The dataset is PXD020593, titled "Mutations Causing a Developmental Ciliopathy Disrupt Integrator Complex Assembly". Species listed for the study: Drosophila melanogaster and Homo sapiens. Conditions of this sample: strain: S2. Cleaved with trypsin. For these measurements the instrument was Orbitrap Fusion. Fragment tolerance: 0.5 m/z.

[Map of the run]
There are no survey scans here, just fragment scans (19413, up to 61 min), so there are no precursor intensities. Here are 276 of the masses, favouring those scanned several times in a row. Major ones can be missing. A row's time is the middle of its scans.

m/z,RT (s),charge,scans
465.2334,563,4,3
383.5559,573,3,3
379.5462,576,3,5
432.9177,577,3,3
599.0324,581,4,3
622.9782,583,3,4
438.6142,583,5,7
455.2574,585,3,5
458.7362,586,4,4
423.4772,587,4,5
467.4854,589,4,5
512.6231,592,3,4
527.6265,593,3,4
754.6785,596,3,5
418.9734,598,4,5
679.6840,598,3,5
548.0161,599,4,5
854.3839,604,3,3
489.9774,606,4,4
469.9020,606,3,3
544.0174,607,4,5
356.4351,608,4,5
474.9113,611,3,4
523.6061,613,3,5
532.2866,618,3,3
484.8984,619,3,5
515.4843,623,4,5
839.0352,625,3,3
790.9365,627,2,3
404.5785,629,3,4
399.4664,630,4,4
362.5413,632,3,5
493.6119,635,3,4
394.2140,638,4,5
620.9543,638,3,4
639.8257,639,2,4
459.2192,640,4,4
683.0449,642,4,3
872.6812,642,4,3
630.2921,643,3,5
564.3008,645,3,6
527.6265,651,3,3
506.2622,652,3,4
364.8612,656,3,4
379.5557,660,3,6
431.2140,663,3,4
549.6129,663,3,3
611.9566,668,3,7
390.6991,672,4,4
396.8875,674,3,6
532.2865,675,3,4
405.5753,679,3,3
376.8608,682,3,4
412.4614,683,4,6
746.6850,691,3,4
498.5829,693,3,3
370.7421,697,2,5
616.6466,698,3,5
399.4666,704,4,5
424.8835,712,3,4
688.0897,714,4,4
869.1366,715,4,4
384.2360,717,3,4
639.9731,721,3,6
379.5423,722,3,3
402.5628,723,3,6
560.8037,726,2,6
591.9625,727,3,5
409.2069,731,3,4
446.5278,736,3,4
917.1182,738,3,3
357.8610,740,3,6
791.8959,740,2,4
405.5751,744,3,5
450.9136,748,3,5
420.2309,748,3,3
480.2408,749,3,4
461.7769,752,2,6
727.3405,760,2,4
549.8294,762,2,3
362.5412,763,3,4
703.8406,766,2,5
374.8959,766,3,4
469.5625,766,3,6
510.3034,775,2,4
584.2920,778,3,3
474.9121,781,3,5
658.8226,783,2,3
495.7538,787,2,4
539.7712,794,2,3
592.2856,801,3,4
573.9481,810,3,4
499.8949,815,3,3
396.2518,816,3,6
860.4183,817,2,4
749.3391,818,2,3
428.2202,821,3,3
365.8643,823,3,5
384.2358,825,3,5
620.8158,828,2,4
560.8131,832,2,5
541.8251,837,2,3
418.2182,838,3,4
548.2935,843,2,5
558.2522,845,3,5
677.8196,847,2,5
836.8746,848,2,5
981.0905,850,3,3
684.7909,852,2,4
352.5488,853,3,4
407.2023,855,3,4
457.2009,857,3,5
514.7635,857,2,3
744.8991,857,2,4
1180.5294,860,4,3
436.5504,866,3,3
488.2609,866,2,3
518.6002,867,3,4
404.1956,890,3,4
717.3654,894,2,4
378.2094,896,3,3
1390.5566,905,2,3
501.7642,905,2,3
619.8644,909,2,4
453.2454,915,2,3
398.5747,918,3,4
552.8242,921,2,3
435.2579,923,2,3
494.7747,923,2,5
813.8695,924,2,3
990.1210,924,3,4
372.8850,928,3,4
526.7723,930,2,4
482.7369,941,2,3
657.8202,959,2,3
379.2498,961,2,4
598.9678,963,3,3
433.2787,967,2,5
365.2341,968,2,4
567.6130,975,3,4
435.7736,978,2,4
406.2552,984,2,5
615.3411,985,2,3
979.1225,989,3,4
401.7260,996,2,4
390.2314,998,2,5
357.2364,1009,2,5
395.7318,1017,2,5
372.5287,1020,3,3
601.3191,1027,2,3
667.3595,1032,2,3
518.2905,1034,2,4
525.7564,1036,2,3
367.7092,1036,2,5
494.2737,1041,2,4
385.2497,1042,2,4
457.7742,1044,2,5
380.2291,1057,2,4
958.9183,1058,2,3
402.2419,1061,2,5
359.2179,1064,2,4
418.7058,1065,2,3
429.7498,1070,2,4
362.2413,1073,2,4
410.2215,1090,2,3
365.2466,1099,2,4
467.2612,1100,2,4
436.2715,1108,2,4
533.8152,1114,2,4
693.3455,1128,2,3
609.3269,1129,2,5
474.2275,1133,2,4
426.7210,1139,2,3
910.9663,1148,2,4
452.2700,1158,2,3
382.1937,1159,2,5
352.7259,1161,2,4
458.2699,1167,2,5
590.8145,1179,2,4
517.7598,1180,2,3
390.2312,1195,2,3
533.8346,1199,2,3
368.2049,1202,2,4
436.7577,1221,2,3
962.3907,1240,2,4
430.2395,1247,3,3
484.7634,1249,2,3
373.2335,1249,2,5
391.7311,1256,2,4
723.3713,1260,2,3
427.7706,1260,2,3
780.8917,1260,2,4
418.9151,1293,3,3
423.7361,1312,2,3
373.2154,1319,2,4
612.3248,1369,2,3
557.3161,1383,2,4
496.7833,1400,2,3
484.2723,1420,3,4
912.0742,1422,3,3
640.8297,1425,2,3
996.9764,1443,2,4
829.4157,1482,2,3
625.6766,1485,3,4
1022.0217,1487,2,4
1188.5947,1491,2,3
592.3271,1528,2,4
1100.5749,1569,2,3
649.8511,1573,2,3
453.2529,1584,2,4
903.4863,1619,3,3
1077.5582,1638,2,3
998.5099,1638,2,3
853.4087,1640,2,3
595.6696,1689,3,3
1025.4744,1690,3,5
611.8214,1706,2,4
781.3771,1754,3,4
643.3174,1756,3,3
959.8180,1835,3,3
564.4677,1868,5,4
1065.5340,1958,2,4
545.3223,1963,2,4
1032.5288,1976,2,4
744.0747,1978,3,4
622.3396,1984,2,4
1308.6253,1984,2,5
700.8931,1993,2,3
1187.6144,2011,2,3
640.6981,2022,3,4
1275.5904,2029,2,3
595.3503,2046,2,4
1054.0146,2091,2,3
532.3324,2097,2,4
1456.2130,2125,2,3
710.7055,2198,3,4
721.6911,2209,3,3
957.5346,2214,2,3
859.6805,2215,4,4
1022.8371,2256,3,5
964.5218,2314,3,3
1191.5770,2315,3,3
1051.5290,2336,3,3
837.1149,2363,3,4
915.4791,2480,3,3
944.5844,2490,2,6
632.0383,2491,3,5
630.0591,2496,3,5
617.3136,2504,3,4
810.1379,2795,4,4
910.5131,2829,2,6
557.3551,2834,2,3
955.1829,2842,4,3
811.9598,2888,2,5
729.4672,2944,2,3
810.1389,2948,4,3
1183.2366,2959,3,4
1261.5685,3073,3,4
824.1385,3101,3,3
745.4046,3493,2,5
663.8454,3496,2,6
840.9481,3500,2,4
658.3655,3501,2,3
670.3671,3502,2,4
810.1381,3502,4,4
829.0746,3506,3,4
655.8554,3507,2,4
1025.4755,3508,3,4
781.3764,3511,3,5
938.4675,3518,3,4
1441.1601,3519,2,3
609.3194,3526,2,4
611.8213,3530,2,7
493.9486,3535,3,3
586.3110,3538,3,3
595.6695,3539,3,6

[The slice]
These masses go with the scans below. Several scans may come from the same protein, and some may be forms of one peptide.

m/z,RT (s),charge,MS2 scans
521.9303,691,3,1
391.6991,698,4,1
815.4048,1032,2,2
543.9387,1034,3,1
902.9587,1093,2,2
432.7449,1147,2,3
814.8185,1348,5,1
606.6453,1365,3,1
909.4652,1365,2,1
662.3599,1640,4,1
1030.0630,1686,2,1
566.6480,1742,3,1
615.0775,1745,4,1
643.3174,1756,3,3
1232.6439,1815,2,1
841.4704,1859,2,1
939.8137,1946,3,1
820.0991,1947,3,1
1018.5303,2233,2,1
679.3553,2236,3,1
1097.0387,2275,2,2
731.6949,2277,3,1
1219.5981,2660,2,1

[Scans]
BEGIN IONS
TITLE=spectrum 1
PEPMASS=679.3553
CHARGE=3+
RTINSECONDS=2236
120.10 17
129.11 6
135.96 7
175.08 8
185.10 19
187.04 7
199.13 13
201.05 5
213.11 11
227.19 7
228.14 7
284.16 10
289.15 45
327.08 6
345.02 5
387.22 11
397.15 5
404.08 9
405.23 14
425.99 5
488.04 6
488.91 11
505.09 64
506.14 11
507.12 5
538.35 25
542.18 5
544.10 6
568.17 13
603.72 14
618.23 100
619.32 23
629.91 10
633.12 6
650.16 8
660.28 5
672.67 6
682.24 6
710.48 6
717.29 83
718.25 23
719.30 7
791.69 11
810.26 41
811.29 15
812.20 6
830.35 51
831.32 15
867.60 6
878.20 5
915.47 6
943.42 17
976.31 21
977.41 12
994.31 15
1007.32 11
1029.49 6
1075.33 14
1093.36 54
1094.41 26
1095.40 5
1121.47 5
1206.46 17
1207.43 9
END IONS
Candidate: C[Carbamidomethyl]PFYLEPSVIIVITDGGR (99%)
From: Integrator complex subunit 6 (IntS6, Q9W485)
Fragment matches: 618.23 -> y6, 717.29 -> y7, 505.09 -> y5, 1093.36 -> b9, 830.35 -> y8, 289.15 -> y3, 810.26 -> b6, 1094.41 -> b9 iso1, 538.35 -> b9-H2O 2+, 718.25 -> y7 iso1, 619.32 -> y6 iso1, 976.31 -> b8-H2O, 120.10 -> imm(F), 1206.46 -> b10, 943.42 -> y9, 994.31 -> b8, 831.32 -> y8 iso1, 811.29 -> b6 iso1, 603.72 -> b10 2+, 568.17 -> b4, 977.41 -> b8-H2O iso1, 506.14 -> y5 iso1, 1207.43 -> b10 iso1, 404.08 -> y4, 175.08 -> y1, 135.96 -> imm(Y), 488.04 -> y5-NH3, 660.28 -> b11 2+

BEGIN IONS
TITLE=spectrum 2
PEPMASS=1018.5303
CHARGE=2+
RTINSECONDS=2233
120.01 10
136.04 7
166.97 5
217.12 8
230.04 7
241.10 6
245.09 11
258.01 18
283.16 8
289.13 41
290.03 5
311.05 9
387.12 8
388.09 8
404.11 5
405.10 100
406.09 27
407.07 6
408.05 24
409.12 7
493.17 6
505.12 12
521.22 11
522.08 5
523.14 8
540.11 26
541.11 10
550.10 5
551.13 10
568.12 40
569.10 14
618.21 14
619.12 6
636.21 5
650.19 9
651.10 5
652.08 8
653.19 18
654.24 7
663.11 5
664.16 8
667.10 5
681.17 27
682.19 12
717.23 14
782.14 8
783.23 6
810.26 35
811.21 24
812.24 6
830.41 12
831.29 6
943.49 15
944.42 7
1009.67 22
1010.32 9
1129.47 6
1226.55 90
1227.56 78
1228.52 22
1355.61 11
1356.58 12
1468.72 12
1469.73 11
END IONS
The same neutral mass as scan 1, in a different charge state and at about the same time. Recurring here: scan 1's b6, y3, y4, y5, y6, y7, y8 and y9.
Candidate: C[Carbamidomethyl]PFYLEPSVIIVITDGGR (99%)
From: Integrator complex subunit 6 (IntS6, Q9W485)
Fragment matches: 405.10 -> b3, 1226.55 -> y12, 1227.56 -> y12 iso1, 289.13 -> y3, 568.12 -> b4, 810.26 -> b6, 406.09 -> b3 iso1, 681.17 -> b5, 540.11 -> a4, 1009.67 -> prec-H2O 2+, 653.19 -> a5, 258.01 -> b2, 943.49 -> y9, 618.21 -> y6, 569.10 -> b4 iso1, 717.23 -> y7, 830.41 -> y8, 505.12 -> y5, 682.19 -> b5 iso1, 1468.72 -> y14, 1355.61 -> y13, 1469.73 -> y14 iso1, 120.01 -> imm(F), 551.13 -> b4-NH3, 782.14 -> a6, 664.16 -> b5-NH3, 230.04 -> a2, 944.42 -> y9 iso1, 136.04 -> imm(Y), 1129.47 -> y11, 619.12 -> y6 iso1, 831.29 -> y8 iso1, 404.11 -> y4, 550.10 -> b4-H2O, 663.11 -> b5-H2O

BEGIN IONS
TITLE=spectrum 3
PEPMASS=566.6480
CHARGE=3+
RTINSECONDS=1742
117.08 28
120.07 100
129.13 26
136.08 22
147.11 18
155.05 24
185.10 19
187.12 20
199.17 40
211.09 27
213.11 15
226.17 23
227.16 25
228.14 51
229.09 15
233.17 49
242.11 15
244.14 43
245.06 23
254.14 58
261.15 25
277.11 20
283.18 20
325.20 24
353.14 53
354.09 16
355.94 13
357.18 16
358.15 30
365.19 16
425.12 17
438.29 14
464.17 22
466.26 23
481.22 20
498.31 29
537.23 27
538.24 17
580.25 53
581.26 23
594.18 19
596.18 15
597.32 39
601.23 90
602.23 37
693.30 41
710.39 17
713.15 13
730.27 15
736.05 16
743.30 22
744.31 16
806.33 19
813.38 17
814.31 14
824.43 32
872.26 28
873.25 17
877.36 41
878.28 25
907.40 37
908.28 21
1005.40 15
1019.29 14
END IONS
Candidate: VQPGVVLQFEPM[Oxidation]LPK (99%)
From: Integrator complex subunit 6 (IntS6, Q9W485)
Fragment matches: 120.07 -> imm(F), 601.23 -> y5, 580.25 -> b6, 228.14 -> b2, 244.14 -> y2, 877.36 -> y7, 693.30 -> b7, 602.23 -> y5 iso1, 878.28 -> y7 iso1, 325.20 -> b3, 581.26 -> b6 iso1, 464.17 -> b5-NH3, 481.22 -> b5, 147.11 -> y1, 736.05 -> y13 2+, 357.18 -> y3, 730.27 -> y6, 1005.40 -> y8

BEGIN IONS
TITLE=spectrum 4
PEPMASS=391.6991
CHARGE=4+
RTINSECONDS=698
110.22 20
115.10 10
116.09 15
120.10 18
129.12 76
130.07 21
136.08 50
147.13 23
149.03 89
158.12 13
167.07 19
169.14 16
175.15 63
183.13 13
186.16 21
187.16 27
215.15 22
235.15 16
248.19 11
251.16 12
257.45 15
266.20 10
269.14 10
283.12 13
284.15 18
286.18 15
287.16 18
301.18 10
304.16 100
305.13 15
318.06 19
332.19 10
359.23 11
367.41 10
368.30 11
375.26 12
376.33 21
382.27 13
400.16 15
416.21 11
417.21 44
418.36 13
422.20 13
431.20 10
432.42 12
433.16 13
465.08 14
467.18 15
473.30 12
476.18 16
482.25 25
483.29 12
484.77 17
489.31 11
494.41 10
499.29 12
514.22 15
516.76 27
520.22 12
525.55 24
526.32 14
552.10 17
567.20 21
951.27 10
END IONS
Candidate: VDGKVPHDDSPIER (99%)
From: Integrator complex subunit 6 (IntS6, Q9W485)
Fragment matches: 304.16 -> y2, 175.15 -> y1, 417.21 -> y3, 187.16 -> a2, 482.25 -> b9 2+ or b5-NH3, 215.15 -> b2, 110.22 -> imm(H), 287.16 -> y2-NH3, 484.77 -> y8 2+, 286.18 -> y2-H2O, 514.22 -> y4, 400.16 -> b4, 382.27 -> b4-H2O, 418.36 -> y3 iso1, 158.12 -> y1-NH3, 499.29 -> b5, 367.41 -> b7 2+

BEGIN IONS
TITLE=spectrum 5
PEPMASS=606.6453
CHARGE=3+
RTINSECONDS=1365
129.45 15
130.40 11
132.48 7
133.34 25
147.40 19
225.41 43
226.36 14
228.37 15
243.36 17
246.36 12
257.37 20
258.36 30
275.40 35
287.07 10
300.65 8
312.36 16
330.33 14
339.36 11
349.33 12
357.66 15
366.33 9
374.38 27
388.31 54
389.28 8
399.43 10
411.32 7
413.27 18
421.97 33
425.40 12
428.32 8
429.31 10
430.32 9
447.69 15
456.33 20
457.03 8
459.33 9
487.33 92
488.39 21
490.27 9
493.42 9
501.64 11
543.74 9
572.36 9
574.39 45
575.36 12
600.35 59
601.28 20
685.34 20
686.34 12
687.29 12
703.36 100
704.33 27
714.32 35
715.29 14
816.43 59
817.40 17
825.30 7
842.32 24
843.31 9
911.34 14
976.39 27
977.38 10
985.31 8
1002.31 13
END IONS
Candidate: SHYVLNQC[Carbamidomethyl]IESLVQK (99%)
From: Integrator complex subunit 6 (IntS6, Q9W485)
Fragment matches: 703.36 -> y6, 487.33 -> y4 or b4, 600.35 -> b5, 816.43 -> y7, 388.31 -> b3, 574.39 -> y5, 714.32 -> b6, 275.40 -> y2, 421.97 -> b7 2+, 976.39 -> y8, 374.38 -> y3, 704.33 -> y6 iso1, 842.32 -> b7, 601.28 -> b5 iso1, 685.34 -> y6-H2O, 817.40 -> y7 iso1, 715.29 -> b6 iso1, 1002.31 -> b8, 575.36 -> y5 iso1, 501.64 -> b8 2+, 977.38 -> y8 iso1, 843.31 -> b7 iso1, 300.65 -> b5 2+, 389.28 -> b3 iso1, 825.30 -> b7-NH3

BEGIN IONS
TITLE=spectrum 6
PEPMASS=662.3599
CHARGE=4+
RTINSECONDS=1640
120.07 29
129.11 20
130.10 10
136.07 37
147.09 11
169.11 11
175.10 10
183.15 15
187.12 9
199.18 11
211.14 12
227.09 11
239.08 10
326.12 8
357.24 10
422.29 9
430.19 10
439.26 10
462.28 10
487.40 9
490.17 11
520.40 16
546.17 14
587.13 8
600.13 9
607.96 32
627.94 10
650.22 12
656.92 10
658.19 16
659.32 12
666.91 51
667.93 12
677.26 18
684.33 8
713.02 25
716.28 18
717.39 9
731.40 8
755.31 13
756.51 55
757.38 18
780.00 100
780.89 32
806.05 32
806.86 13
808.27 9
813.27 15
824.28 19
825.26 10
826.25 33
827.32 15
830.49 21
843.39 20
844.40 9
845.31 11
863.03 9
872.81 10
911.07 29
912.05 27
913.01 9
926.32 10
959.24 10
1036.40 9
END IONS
Candidate: AKEEEPAAPLVSGIEEAGMHIVLKK (99%)
From: Protein penguin (peng, O61345)
Fragment matches: 756.51 -> y14 2+, 826.25 -> b16 2+ or b8, 607.96 -> y17 3+, 806.05 -> y15 2+, 911.07 -> y17 2+, 713.02 -> y13 2+, 658.19 -> prec-H2O 4+, 183.15 -> b2-NH3, 755.31 -> b7, 147.09 -> y1, 462.28 -> b9 2+, 627.94 -> y11 2+, 487.40 -> y4, 1036.40 -> b10, 587.13 -> b5, 684.33 -> b6 or y12 2+

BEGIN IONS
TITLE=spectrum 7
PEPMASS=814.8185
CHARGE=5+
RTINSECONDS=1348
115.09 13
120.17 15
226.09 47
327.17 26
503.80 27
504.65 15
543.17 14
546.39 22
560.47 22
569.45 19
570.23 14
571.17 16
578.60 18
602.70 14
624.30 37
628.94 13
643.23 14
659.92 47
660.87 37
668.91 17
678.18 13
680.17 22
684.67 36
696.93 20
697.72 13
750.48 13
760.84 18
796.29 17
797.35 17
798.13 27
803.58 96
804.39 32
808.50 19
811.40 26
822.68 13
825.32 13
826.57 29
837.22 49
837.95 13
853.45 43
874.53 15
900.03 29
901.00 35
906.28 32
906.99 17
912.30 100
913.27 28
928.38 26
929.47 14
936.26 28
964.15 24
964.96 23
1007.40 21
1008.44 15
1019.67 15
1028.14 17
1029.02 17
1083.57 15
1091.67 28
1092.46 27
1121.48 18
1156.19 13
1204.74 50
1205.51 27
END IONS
Candidate: QPPQHPQGPGIQAPQTPQQQQFMQHSRPLAEVLGTGR (90%)
From: Caprin homolog (Capr, Q9I7D3)
Fragment matches: 912.30 -> y24 3+, 803.58 -> y21 3+, 1204.74 -> y21 2+, 837.22 -> y22 3+, 226.09 -> b2, 853.45 -> b8-NH3, 900.03 -> y16 2+, 826.57 -> y15 2+, 811.40 -> prec-H2O 5+, 964.15 -> y17 2+, 1007.40 -> b10-NH3, 696.93 -> y13 2+, 569.45 -> b11 2+, 668.91 -> b13 2+, 796.29 -> b7-NH3, 1028.14 -> y18 2+, 571.17 -> b5-NH3, 120.17 -> imm(F), 1156.19 -> y20 2+

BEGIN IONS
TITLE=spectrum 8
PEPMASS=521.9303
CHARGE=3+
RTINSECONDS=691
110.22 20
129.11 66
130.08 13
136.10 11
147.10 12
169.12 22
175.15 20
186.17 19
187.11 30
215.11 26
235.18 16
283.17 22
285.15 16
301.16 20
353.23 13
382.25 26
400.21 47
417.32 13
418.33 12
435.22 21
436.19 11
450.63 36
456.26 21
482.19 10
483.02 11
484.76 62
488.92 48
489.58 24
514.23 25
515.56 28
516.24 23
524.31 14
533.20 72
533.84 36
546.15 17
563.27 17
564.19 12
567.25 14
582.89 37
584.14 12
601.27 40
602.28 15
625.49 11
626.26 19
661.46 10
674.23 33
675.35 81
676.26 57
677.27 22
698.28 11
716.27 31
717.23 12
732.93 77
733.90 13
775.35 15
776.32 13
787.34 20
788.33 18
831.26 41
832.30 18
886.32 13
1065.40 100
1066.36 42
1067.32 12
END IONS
The same neutral mass as scan 4, at another charge and at about the same time. Shared peaks include that scan's b2, b4, y1, y3, y4 and y8 2+.
Candidate: VDGKVPHDDSPIER (99%)
From: Integrator complex subunit 6 (IntS6, Q9W485)
Fragment matches: 1065.40 -> y9, 675.35 -> y12 2+, 732.93 -> y13 2+, 533.20 -> y9 2+, 484.76 -> y8 2+, 488.92 -> y13 3+, 400.21 -> b4, 1066.36 -> y9 iso1, 831.26 -> y7, 601.27 -> y5, 582.89 -> y10 2+, 450.63 -> y12 3+, 716.27 -> y6, 187.11 -> a2, 215.11 -> b2, 514.23 -> y4, 301.16 -> y5 2+, 175.15 -> y1, 832.30 -> y7 iso1, 602.28 -> y5 iso1, 524.31 -> y9-H2O 2+, 417.32 -> y3, 717.23 -> y6 iso1, 698.28 -> y6-H2O, 482.19 -> b9 2+ or b5-NH3

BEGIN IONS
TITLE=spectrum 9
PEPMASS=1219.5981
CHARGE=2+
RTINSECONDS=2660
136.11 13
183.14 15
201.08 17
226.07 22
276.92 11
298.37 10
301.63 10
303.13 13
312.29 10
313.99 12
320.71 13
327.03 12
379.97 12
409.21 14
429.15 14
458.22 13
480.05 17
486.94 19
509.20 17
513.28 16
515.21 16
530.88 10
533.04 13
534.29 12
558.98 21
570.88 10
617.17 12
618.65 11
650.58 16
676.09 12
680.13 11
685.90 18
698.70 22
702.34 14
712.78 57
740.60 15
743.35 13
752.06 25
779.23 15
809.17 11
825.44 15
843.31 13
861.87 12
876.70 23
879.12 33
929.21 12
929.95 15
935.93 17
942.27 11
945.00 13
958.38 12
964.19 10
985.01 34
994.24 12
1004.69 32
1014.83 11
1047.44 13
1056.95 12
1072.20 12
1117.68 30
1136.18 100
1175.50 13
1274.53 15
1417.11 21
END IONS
Candidate: no reliable match

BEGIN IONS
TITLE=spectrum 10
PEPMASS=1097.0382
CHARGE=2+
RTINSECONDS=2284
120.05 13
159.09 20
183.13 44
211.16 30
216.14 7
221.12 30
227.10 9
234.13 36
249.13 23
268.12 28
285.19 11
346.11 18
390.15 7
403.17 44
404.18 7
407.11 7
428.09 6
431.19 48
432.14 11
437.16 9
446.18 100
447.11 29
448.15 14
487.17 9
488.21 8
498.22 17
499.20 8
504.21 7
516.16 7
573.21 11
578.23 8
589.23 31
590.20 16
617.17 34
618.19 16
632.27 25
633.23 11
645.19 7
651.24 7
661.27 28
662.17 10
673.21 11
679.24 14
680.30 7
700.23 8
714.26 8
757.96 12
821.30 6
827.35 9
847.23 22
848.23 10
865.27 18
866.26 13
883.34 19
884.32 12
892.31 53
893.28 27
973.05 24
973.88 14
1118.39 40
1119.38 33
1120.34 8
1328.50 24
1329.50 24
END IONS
Candidate: TFPIGYWPLPEPYWPDSK (99%)
From: Integrator complex subunit 6 (IntS6, Q9W485)
Fragment matches: 446.18 -> y4, 892.31 -> y7, 431.19 -> a4, 1118.39 -> y9, 234.13 -> y2, 1119.38 -> y9 iso1, 221.12 -> a2, 447.11 -> y4 iso1, 661.27 -> b6-H2O, 893.28 -> y7 iso1, 632.27 -> y5, 973.05 -> y16 2+, 1328.50 -> y11, 1329.50 -> y11 iso1, 249.13 -> b2, 847.23 -> b7-H2O, 159.09 -> imm(W), 346.11 -> b3, 865.27 -> b7, 498.22 -> b5-H2O, 679.24 -> b6, 120.05 -> imm(F), 757.96 -> y12 2+, 633.23 -> y5 iso1, 848.23 -> b7-H2O iso1, 662.17 -> b6-H2O iso1, 516.16 -> b5, 680.30 -> b6 iso1, 651.24 -> a6, 216.14 -> y2-H2O, 428.09 -> y4-H2O

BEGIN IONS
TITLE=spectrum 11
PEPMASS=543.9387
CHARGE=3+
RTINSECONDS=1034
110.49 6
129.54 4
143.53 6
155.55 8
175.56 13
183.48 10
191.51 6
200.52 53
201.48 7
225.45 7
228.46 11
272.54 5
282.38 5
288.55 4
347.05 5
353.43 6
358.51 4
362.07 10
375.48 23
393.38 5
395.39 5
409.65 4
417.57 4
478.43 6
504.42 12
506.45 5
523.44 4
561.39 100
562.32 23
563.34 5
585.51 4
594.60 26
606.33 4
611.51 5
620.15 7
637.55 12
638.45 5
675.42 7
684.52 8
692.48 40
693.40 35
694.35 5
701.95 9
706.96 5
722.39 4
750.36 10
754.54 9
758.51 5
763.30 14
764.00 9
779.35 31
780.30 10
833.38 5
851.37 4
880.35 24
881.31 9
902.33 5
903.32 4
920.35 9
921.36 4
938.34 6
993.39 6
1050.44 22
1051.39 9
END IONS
Candidate: NLQSHGLTSMGESLR (99%)
From: Integrator complex subunit 6 (IntS6, Q9W485)
Fragment matches: 561.39 -> y5, 200.52 -> a2, 692.48 -> y6, 779.35 -> y7, 594.60 -> y11 2+, 880.35 -> y8, 375.48 -> y3, 562.32 -> y5 iso1, 1050.44 -> y10, 504.42 -> y4, 637.55 -> b6, 228.46 -> b2, 780.30 -> y7 iso1, 750.36 -> b7, 1051.39 -> y10 iso1, 701.95 -> y13 2+, 881.31 -> y8 iso1, 675.42 -> y6-NH3, 758.51 -> y14 2+, 638.45 -> b6 iso1

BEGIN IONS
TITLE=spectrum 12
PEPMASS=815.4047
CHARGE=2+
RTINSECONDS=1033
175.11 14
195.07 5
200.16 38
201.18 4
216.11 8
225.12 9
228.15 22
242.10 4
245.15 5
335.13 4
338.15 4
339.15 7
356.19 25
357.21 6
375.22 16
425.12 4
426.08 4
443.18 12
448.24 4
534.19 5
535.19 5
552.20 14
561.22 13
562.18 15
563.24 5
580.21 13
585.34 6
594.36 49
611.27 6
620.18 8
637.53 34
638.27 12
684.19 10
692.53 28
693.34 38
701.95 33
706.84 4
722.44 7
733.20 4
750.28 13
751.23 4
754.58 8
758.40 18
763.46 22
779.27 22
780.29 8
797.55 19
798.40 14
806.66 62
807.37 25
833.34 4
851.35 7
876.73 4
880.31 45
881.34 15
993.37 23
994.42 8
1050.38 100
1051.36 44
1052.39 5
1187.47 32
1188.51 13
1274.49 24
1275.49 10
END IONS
The same neutral mass as scan 11, in a different charge state and at about the same time. Shared peaks include scan 11's y5, y6, y7, y8, y10, y11 2+, y13 2+ and y14 2+.
Candidate: NLQSHGLTSMGESLR (99%)
From: Integrator complex subunit 6 (IntS6, Q9W485)
Fragment matches: 1050.38 -> y10, 806.66 -> prec-H2O 2+, 594.36 -> y11 2+, 880.31 -> y8, 1051.36 -> y10 iso1, 200.16 -> a2, 701.95 -> y13 2+, 1187.47 -> y11, 692.53 -> y6, 356.19 -> b3, 1274.49 -> y12, 993.37 -> y9, 228.15 -> b2, 779.27 -> y7, 758.40 -> y14 2+, 375.22 -> y3, 562.18 -> b5-H2O, 881.34 -> y8 iso1, 175.11 -> y1, 552.20 -> a5, 1188.51 -> y11 iso1, 561.22 -> y5, 580.21 -> b5, 750.28 -> b7, 638.27 -> y12 2+, 443.18 -> b4, 1275.49 -> y12 iso1, 994.42 -> y9 iso1, 780.29 -> y7 iso1, 620.18 -> b6-NH3, 339.15 -> b3-NH3, 851.35 -> b8, 722.44 -> a7, 585.34 -> y11-H2O 2+, 833.34 -> b8-H2O, 733.20 -> b7-NH3, 751.23 -> b7 iso1, 425.12 -> b4-H2O, 338.15 -> b3-H2O

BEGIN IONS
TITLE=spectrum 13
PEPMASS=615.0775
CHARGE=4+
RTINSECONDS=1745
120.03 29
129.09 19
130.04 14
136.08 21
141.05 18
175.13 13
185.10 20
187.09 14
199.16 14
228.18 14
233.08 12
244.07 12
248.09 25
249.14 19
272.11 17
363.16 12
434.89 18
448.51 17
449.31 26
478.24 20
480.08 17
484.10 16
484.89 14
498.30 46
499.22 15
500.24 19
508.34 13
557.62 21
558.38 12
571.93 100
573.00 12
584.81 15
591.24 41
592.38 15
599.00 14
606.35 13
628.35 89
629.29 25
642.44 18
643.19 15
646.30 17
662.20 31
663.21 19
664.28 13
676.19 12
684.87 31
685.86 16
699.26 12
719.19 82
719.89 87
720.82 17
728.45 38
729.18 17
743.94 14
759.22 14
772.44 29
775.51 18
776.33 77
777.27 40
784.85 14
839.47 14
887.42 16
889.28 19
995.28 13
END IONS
Candidate: IANHEHGHVFLISLLNALDDTK (99%)
From: Protein penguin (peng, O61345)
Fragment matches: 571.93 -> b10 2+, 628.35 -> b11 2+, 776.33 -> y7, 498.30 -> b9 2+, 591.24 -> y5, 777.27 -> y7 iso1, 728.45 -> b13 2+, 662.20 -> y6, 684.87 -> b12 2+, 120.03 -> imm(F), 248.09 -> y2, 185.10 -> b2, 478.24 -> y4, 889.28 -> y8 or b16-H2O 2+, 129.09 -> y1-H2O, 592.38 -> y5 iso1, 784.85 -> b14 2+, 363.16 -> y3

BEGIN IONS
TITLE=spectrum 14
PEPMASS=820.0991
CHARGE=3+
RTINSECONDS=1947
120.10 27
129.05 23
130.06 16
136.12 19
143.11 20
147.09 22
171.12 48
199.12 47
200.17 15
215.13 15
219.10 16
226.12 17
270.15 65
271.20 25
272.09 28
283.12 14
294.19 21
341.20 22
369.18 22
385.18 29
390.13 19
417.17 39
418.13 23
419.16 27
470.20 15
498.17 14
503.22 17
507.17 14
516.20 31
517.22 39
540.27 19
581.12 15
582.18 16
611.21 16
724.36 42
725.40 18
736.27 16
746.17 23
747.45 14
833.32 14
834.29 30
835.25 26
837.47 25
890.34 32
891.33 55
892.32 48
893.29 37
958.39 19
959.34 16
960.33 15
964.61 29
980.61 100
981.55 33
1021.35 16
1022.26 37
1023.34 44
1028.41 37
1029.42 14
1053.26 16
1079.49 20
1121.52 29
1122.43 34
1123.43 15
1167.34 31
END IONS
Candidate: IREVLIIQNVLNC[Carbamidomethyl]FNDDQVR (99%)
From: Caprin homolog (Capr, Q9I7D3)
Fragment matches: 980.61 -> y16 2+, 270.15 -> b2, 724.36 -> b6, 517.22 -> y4, 893.29 -> y7, 1167.34 -> y9, 120.10 -> imm(F), 419.16 -> b7 2+, 837.47 -> b7, 746.17 -> y6, 1079.49 -> b9, 540.27 -> b9 2+, 725.40 -> b6 iso1, 611.21 -> b5, 1053.26 -> y8, 470.20 -> a4, 498.17 -> b4, 747.45 -> y12 2+

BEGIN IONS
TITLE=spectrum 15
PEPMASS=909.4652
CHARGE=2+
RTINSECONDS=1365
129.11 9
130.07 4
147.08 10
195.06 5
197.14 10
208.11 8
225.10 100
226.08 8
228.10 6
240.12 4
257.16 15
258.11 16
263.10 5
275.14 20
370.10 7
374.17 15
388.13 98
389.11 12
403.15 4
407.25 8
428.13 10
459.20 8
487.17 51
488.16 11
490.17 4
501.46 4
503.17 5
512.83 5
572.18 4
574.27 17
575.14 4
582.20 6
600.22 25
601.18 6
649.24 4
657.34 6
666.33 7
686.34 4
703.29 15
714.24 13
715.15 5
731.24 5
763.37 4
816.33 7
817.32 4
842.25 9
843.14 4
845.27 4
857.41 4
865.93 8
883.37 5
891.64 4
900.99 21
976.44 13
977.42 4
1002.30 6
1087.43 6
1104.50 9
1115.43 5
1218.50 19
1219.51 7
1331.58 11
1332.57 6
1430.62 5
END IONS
The same neutral mass as scan 5, in a different charge state and at about the same time. Recurring here: scan 5's b7, b8, y2, y3, y5, y6, y7 and y8.
Candidate: SHYVLNQC[Carbamidomethyl]IESLVQK (99%)
From: Integrator complex subunit 6 (IntS6, Q9W485)
Fragment matches: 225.10 -> b2, 388.13 -> b3, 487.17 -> b4 or y4, 600.22 -> b5, 275.14 -> y2, 1218.50 -> y10, 574.27 -> y5, 258.11 -> y2-NH3, 257.16 -> y2-H2O, 374.17 -> y3, 703.29 -> y6, 714.24 -> b6, 976.44 -> y8, 389.11 -> b3 iso1, 1331.58 -> b11 or y11, 147.08 -> y1, 197.14 -> a2, 1104.50 -> y9, 842.25 -> b7, 129.11 -> y1-H2O, 459.20 -> a4, 865.93 -> y14 2+, 370.10 -> b3-H2O, 816.33 -> y7, 1219.51 -> y10 iso1, 1002.30 -> b8, 601.18 -> b5 iso1, 582.20 -> b5-H2O, 715.15 -> b6 iso1, 1115.43 -> b9, 1430.62 -> y12, 572.18 -> a5, 843.14 -> b7 iso1, 575.14 -> y5 iso1, 817.32 -> y7 iso1, 977.42 -> y8 iso1

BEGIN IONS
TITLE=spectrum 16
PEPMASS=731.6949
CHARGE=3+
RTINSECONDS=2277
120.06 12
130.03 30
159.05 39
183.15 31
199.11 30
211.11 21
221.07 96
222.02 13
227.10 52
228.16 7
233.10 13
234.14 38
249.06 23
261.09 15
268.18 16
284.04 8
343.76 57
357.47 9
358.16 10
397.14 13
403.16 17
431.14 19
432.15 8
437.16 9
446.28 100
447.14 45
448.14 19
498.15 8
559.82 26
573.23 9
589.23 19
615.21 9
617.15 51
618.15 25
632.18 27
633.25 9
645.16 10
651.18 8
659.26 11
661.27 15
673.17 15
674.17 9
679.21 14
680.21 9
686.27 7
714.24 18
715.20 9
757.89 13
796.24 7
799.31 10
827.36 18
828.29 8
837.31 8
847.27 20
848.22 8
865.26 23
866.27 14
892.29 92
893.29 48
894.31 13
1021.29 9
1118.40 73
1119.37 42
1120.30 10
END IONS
The same neutral mass as scan 10, at another charge and at about the same time. Shared peaks include that scan's b6, b7, y2, y4, y5, y7, y9 and y12 2+.
Candidate: TFPIGYWPLPEPYWPDSK (99%)
From: Integrator complex subunit 6 (IntS6, Q9W485)
Fragment matches: 446.28 -> y4, 221.07 -> a2, 892.29 -> y7, 1118.40 -> y9, 893.29 -> y7 iso1, 1119.37 -> y9 iso1, 159.05 -> imm(W), 234.14 -> y2, 130.03 -> y1-NH3, 632.18 -> y5, 559.82 -> y9 2+, 249.06 -> b2, 865.26 -> b7, 847.27 -> b7-H2O, 431.14 -> a4, 661.27 -> b6-H2O, 866.27 -> b7 iso1, 679.21 -> b6, 757.89 -> y12 2+, 120.06 -> imm(F), 615.21 -> y5-NH3, 1021.29 -> y8, 633.25 -> y5 iso1, 651.18 -> b11 2+ or a6, 498.15 -> b5-H2O, 837.31 -> a7, 848.22 -> b7-H2O iso1

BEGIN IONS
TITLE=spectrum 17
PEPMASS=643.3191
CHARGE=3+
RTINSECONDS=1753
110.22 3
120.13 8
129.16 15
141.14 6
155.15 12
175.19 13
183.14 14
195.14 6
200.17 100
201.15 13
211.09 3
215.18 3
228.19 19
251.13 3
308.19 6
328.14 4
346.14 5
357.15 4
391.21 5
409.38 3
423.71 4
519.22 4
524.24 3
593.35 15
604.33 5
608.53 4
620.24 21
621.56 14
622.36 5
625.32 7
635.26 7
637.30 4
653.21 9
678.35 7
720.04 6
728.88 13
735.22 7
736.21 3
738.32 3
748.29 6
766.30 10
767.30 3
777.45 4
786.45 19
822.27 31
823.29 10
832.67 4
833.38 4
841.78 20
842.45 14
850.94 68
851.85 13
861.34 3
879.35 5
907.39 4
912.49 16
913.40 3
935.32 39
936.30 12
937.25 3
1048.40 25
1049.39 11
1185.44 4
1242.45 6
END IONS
Candidate: NIEDTLGHLLSDTQTDR (99%)
From: LD16083p (kay-RA, C4JC86)
Fragment matches: 200.17 -> a2, 850.94 -> y15 2+, 935.32 -> y8, 822.27 -> y7, 1048.40 -> y9, 620.24 -> y5, 841.78 -> y15-H2O 2+, 786.45 -> y14 2+, 228.19 -> b2, 593.35 -> y10 2+, 621.56 -> y11 2+, 175.19 -> y1, 728.88 -> y13 2+, 936.30 -> y8 iso1, 1049.39 -> y9 iso1, 823.29 -> y7 iso1, 735.22 -> y6, 678.35 -> y12 2+, 1242.45 -> y11, 391.21 -> y3, 519.22 -> y4, 357.15 -> b3, 1185.44 -> y10, 907.39 -> y16 2+, 211.09 -> b2-NH3, 736.21 -> y6 iso1

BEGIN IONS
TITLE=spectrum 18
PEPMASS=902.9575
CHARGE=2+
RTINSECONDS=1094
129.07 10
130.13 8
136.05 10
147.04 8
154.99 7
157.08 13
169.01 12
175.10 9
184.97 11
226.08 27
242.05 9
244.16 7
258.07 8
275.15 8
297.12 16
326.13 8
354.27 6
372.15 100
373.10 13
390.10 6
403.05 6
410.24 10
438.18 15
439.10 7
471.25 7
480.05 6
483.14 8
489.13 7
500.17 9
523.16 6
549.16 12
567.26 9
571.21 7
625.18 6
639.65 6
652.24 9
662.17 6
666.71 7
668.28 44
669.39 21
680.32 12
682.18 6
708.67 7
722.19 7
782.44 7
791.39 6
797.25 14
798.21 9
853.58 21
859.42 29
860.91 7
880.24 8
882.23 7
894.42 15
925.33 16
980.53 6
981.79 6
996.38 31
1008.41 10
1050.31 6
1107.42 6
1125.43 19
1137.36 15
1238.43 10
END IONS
Candidate: SPGPVELEAQEPAQPQK (99%)
From: Histone acetyltransferase MOF (mof, O02193)
Fragment matches: 372.15 -> y3, 668.28 -> y6, 996.38 -> y9, 859.42 -> y16 2+, 669.39 -> y6 iso1, 1125.43 -> y10, 925.33 -> y8, 1137.36 -> b11, 438.18 -> b5, 797.25 -> y7, 157.08 -> a2, 373.10 -> y3 iso1, 549.16 -> b6-H2O, 680.32 -> b7, 184.97 -> b2, 129.07 -> y1-H2O, 1238.43 -> y11, 1008.41 -> b10, 567.26 -> b6, 500.17 -> y4, 652.24 -> a7, 798.21 -> y7 iso1, 242.05 -> b3, 483.14 -> y4-NH3, 147.04 -> y1, 258.07 -> y2-NH3, 880.24 -> b9, 275.15 -> y2, 782.44 -> y14 2+, 571.21 -> y5, 662.17 -> b7-H2O, 1107.42 -> y10-H2O, 791.39 -> b8-H2O

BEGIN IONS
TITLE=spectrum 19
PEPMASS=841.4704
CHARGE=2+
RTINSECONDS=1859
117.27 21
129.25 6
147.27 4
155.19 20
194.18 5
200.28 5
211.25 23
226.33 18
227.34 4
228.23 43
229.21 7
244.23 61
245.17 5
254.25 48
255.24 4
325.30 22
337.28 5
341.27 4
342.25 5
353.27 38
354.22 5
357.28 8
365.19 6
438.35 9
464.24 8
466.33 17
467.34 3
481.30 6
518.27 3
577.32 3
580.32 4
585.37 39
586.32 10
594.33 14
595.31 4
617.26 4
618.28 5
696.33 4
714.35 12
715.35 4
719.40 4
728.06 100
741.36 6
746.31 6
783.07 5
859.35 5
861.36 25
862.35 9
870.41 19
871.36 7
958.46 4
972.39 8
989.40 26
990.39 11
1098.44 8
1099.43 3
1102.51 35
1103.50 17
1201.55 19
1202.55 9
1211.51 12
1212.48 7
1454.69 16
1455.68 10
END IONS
Relative to scan 3, this peptide measures about 16.00 Da lighter. Recurring here: that scan's b2, b3, b5, b6, y1, y2 and y3. Shifted by that mass, divided by the ion's charge: that scan's y5 to 585.37, y6 to 714.35, y7 to 861.36, y8 to 989.40, y13 2+ to 728.06.
Candidate: VQPGVVLQFEPMLPK (99%)
From: Integrator complex subunit 6 (IntS6, Q9W485)
Fragment matches: 728.06 -> y13 2+, 244.23 -> y2, 228.23 -> b2, 585.37 -> y5, 1102.51 -> y9, 989.40 -> y8, 861.36 -> y7, 211.25 -> b2-NH3, 325.30 -> b3, 1201.55 -> y10, 1103.50 -> y9 iso1, 1454.69 -> y13, 714.35 -> y6, 990.39 -> y8 iso1, 586.32 -> y5 iso1, 1455.68 -> y13 iso1, 1202.55 -> y10 iso1, 862.35 -> y7 iso1, 357.28 -> y3, 464.24 -> b5-NH3, 972.39 -> y8-NH3, 365.19 -> b4-NH3, 481.30 -> b5, 200.28 -> a2, 147.27 -> y1, 696.33 -> y6-H2O, 715.35 -> y6 iso1, 580.32 -> b6

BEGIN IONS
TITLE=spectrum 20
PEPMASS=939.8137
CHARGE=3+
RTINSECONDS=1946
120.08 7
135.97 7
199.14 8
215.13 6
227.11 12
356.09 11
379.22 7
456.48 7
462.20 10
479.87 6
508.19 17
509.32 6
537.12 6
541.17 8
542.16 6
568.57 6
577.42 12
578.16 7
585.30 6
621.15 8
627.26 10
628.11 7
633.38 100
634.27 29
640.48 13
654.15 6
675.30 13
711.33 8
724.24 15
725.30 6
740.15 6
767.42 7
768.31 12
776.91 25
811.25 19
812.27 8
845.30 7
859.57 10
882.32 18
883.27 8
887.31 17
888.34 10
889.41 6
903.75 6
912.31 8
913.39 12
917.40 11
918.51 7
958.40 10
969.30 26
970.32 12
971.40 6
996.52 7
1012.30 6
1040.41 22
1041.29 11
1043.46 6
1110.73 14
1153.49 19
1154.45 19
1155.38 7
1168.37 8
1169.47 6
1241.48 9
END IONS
Candidate: ISDNADDLGGITVLPAPPLAPDQPSTSR (60%)
From: Histone acetyltransferase MOF (mof, O02193), if the peptide is right
Fragment matches: 633.38 -> y12 2+, 776.91 -> b16 2+, 1154.45 -> b12-H2O, 887.31 -> y8, 675.30 -> y6, 888.34 -> y8 iso1, 958.40 -> y9 or b10, 1155.38 -> b12-H2O iso1, 1043.46 -> a11

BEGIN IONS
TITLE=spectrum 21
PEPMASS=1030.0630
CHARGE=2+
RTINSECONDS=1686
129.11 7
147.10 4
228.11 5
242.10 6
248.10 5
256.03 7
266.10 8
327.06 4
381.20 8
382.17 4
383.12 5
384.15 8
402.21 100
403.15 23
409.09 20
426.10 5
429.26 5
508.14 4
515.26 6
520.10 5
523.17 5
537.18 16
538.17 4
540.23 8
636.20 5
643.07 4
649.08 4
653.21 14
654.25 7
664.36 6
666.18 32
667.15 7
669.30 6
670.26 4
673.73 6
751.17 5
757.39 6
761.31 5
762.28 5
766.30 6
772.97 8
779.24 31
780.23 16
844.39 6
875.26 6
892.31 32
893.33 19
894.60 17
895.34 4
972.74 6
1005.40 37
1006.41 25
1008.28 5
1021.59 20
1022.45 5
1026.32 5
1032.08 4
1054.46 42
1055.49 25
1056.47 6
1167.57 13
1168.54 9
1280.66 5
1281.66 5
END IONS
Candidate: N[Deamidated]GVHQEIILPLSNQIPGTK (95%)
From: Integrator complex subunit 6 (IntS6, Q9W485)
Fragment matches: 402.21 -> y4, 1054.46 -> y10, 1005.40 -> b9, 892.31 -> b8, 666.18 -> b6, 779.24 -> b7, 1055.49 -> y10 iso1, 1006.41 -> b9 iso1, 403.15 -> y4 iso1, 409.09 -> b4, 893.33 -> b8 iso1, 894.60 -> y16 2+, 537.18 -> b5, 780.23 -> b7 iso1, 1167.57 -> y11, 1168.54 -> y11 iso1, 381.20 -> a4, 772.97 -> b14 2+, 384.15 -> y4-H2O, 667.15 -> b6 iso1, 757.39 -> y7, 844.39 -> y8, 515.26 -> y5, 875.26 -> b8-NH3, 248.10 -> y2, 762.28 -> b7-NH3, 761.31 -> b7-H2O, 520.10 -> b5-NH3, 1280.66 -> y12, 147.10 -> y1, 538.17 -> b5 iso1, 649.08 -> b6-NH3

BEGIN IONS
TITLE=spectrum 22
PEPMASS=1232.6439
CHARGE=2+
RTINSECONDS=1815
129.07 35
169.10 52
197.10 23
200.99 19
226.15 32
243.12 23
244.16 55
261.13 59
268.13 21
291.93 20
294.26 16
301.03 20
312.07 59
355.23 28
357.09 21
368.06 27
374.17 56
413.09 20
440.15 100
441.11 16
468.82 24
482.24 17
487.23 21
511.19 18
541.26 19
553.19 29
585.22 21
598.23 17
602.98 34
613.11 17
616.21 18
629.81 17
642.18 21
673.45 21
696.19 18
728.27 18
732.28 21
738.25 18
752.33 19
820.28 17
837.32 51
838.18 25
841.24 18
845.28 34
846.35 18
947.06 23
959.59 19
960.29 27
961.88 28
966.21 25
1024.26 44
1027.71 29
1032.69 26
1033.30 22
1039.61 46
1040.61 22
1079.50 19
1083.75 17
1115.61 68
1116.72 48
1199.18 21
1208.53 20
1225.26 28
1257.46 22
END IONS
Candidate: SFPVDKYEIEGC[Carbamidomethyl]PLTLQILNK (99%)
From: Integrator complex subunit 6 (IntS6, Q9W485)
Fragment matches: 1115.61 -> y19 2+, 261.13 -> y2, 374.17 -> y3, 837.32 -> b7, 1039.61 -> y9, 129.07 -> y1-H2O, 838.18 -> b7 iso1, 243.12 -> y2-H2O, 1040.61 -> y9 iso1, 487.23 -> y4, 413.09 -> b4-H2O, 1208.53 -> b10, 1079.50 -> b9, 728.27 -> y6, 820.28 -> b7-NH3

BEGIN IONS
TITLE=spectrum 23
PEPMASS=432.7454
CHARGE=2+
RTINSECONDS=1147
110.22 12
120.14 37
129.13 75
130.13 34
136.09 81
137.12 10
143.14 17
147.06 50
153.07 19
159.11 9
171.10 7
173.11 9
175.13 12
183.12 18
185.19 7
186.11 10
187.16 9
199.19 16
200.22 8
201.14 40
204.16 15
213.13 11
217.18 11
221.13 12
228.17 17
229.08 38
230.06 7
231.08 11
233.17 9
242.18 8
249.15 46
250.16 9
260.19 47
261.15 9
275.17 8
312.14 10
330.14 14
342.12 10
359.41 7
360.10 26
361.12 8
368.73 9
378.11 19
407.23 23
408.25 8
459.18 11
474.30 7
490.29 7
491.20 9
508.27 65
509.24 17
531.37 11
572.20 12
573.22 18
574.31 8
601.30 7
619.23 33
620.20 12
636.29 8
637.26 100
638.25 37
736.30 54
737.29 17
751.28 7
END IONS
Candidate: GAVETFLK (99%)
From: Integrator complex subunit 6 (IntS6, Q9W485)
Fragment matches: 637.26 -> y5, 129.13 -> b2, 508.27 -> y4, 736.30 -> y6, 147.06 -> y1, 260.19 -> y2, 120.14 -> imm(F), 638.25 -> y5 iso1, 407.23 -> y3, 228.17 -> b3, 509.24 -> y4 iso1, 737.29 -> y6 iso1, 491.20 -> y4-NH3, 368.73 -> y6 2+, 242.18 -> y2-H2O, 408.25 -> y3 iso1, 490.29 -> y4-H2O

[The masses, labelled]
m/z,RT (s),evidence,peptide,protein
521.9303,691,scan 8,VDGKVPHDDSPIER,IntS6
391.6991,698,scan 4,VDGKVPHDDSPIER,IntS6
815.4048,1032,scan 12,NLQSHGLTSMGESLR,IntS6
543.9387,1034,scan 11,NLQSHGLTSMGESLR,IntS6
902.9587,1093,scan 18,SPGPVELEAQEPAQPQK,mof
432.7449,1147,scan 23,GAVETFLK,IntS6
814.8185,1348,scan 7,QPPQHPQGPGIQAPQTPQQQQFMQHSRPLAEVLGTGR,Capr
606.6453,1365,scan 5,SHYVLNQC[Carbamidomethyl]IESLVQK,IntS6
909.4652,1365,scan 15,SHYVLNQC[Carbamidomethyl]IESLVQK,IntS6
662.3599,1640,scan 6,AKEEEPAAPLVSGIEEAGMHIVLKK,peng
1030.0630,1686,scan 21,N[Deamidated]GVHQEIILPLSNQIPGTK,IntS6
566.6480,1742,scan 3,VQPGVVLQFEPM[Oxidation]LPK,IntS6
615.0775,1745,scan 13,IANHEHGHVFLISLLNALDDTK,peng
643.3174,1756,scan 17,NIEDTLGHLLSDTQTDR,kay-RA
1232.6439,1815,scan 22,SFPVDKYEIEGC[Carbamidomethyl]PLTLQILNK,IntS6
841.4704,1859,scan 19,VQPGVVLQFEPMLPK,IntS6
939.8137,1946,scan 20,ISDNADDLGGITVLPAPPLAPDQPSTSR (uncertain),"mof, if the peptide is right"
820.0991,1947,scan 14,IREVLIIQNVLNC[Carbamidomethyl]FNDDQVR,Capr
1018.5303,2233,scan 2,C[Carbamidomethyl]PFYLEPSVIIVITDGGR,IntS6
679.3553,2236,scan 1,C[Carbamidomethyl]PFYLEPSVIIVITDGGR,IntS6
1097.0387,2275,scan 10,TFPIGYWPLPEPYWPDSK,IntS6
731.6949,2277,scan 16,TFPIGYWPLPEPYWPDSK,IntS6
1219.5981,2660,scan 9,not assigned,-

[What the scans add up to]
- Scans 1, 2, 3, 4, 5, 8, 10, 11, 12, 15, 16, 19, 21, 22 and 23: 9 peptides of Integrator complex subunit 6 (IntS6, Q9W485). These scans cover residues 33-40, 82-96, 119-136, 141-159, 187-200, 214-243, 295-312 and 340-360 of its 1284 residues.
- Scans 6 and 13: 2 peptides of Protein penguin (peng, O61345). These scans cover residues 396-417 and 627-651 of its 737 residues.
- Scans 7 and 14: 2 peptides of Caprin homolog (Capr, Q9I7D3). These scans cover residues 201-220 and 495-531 of its 961 residues.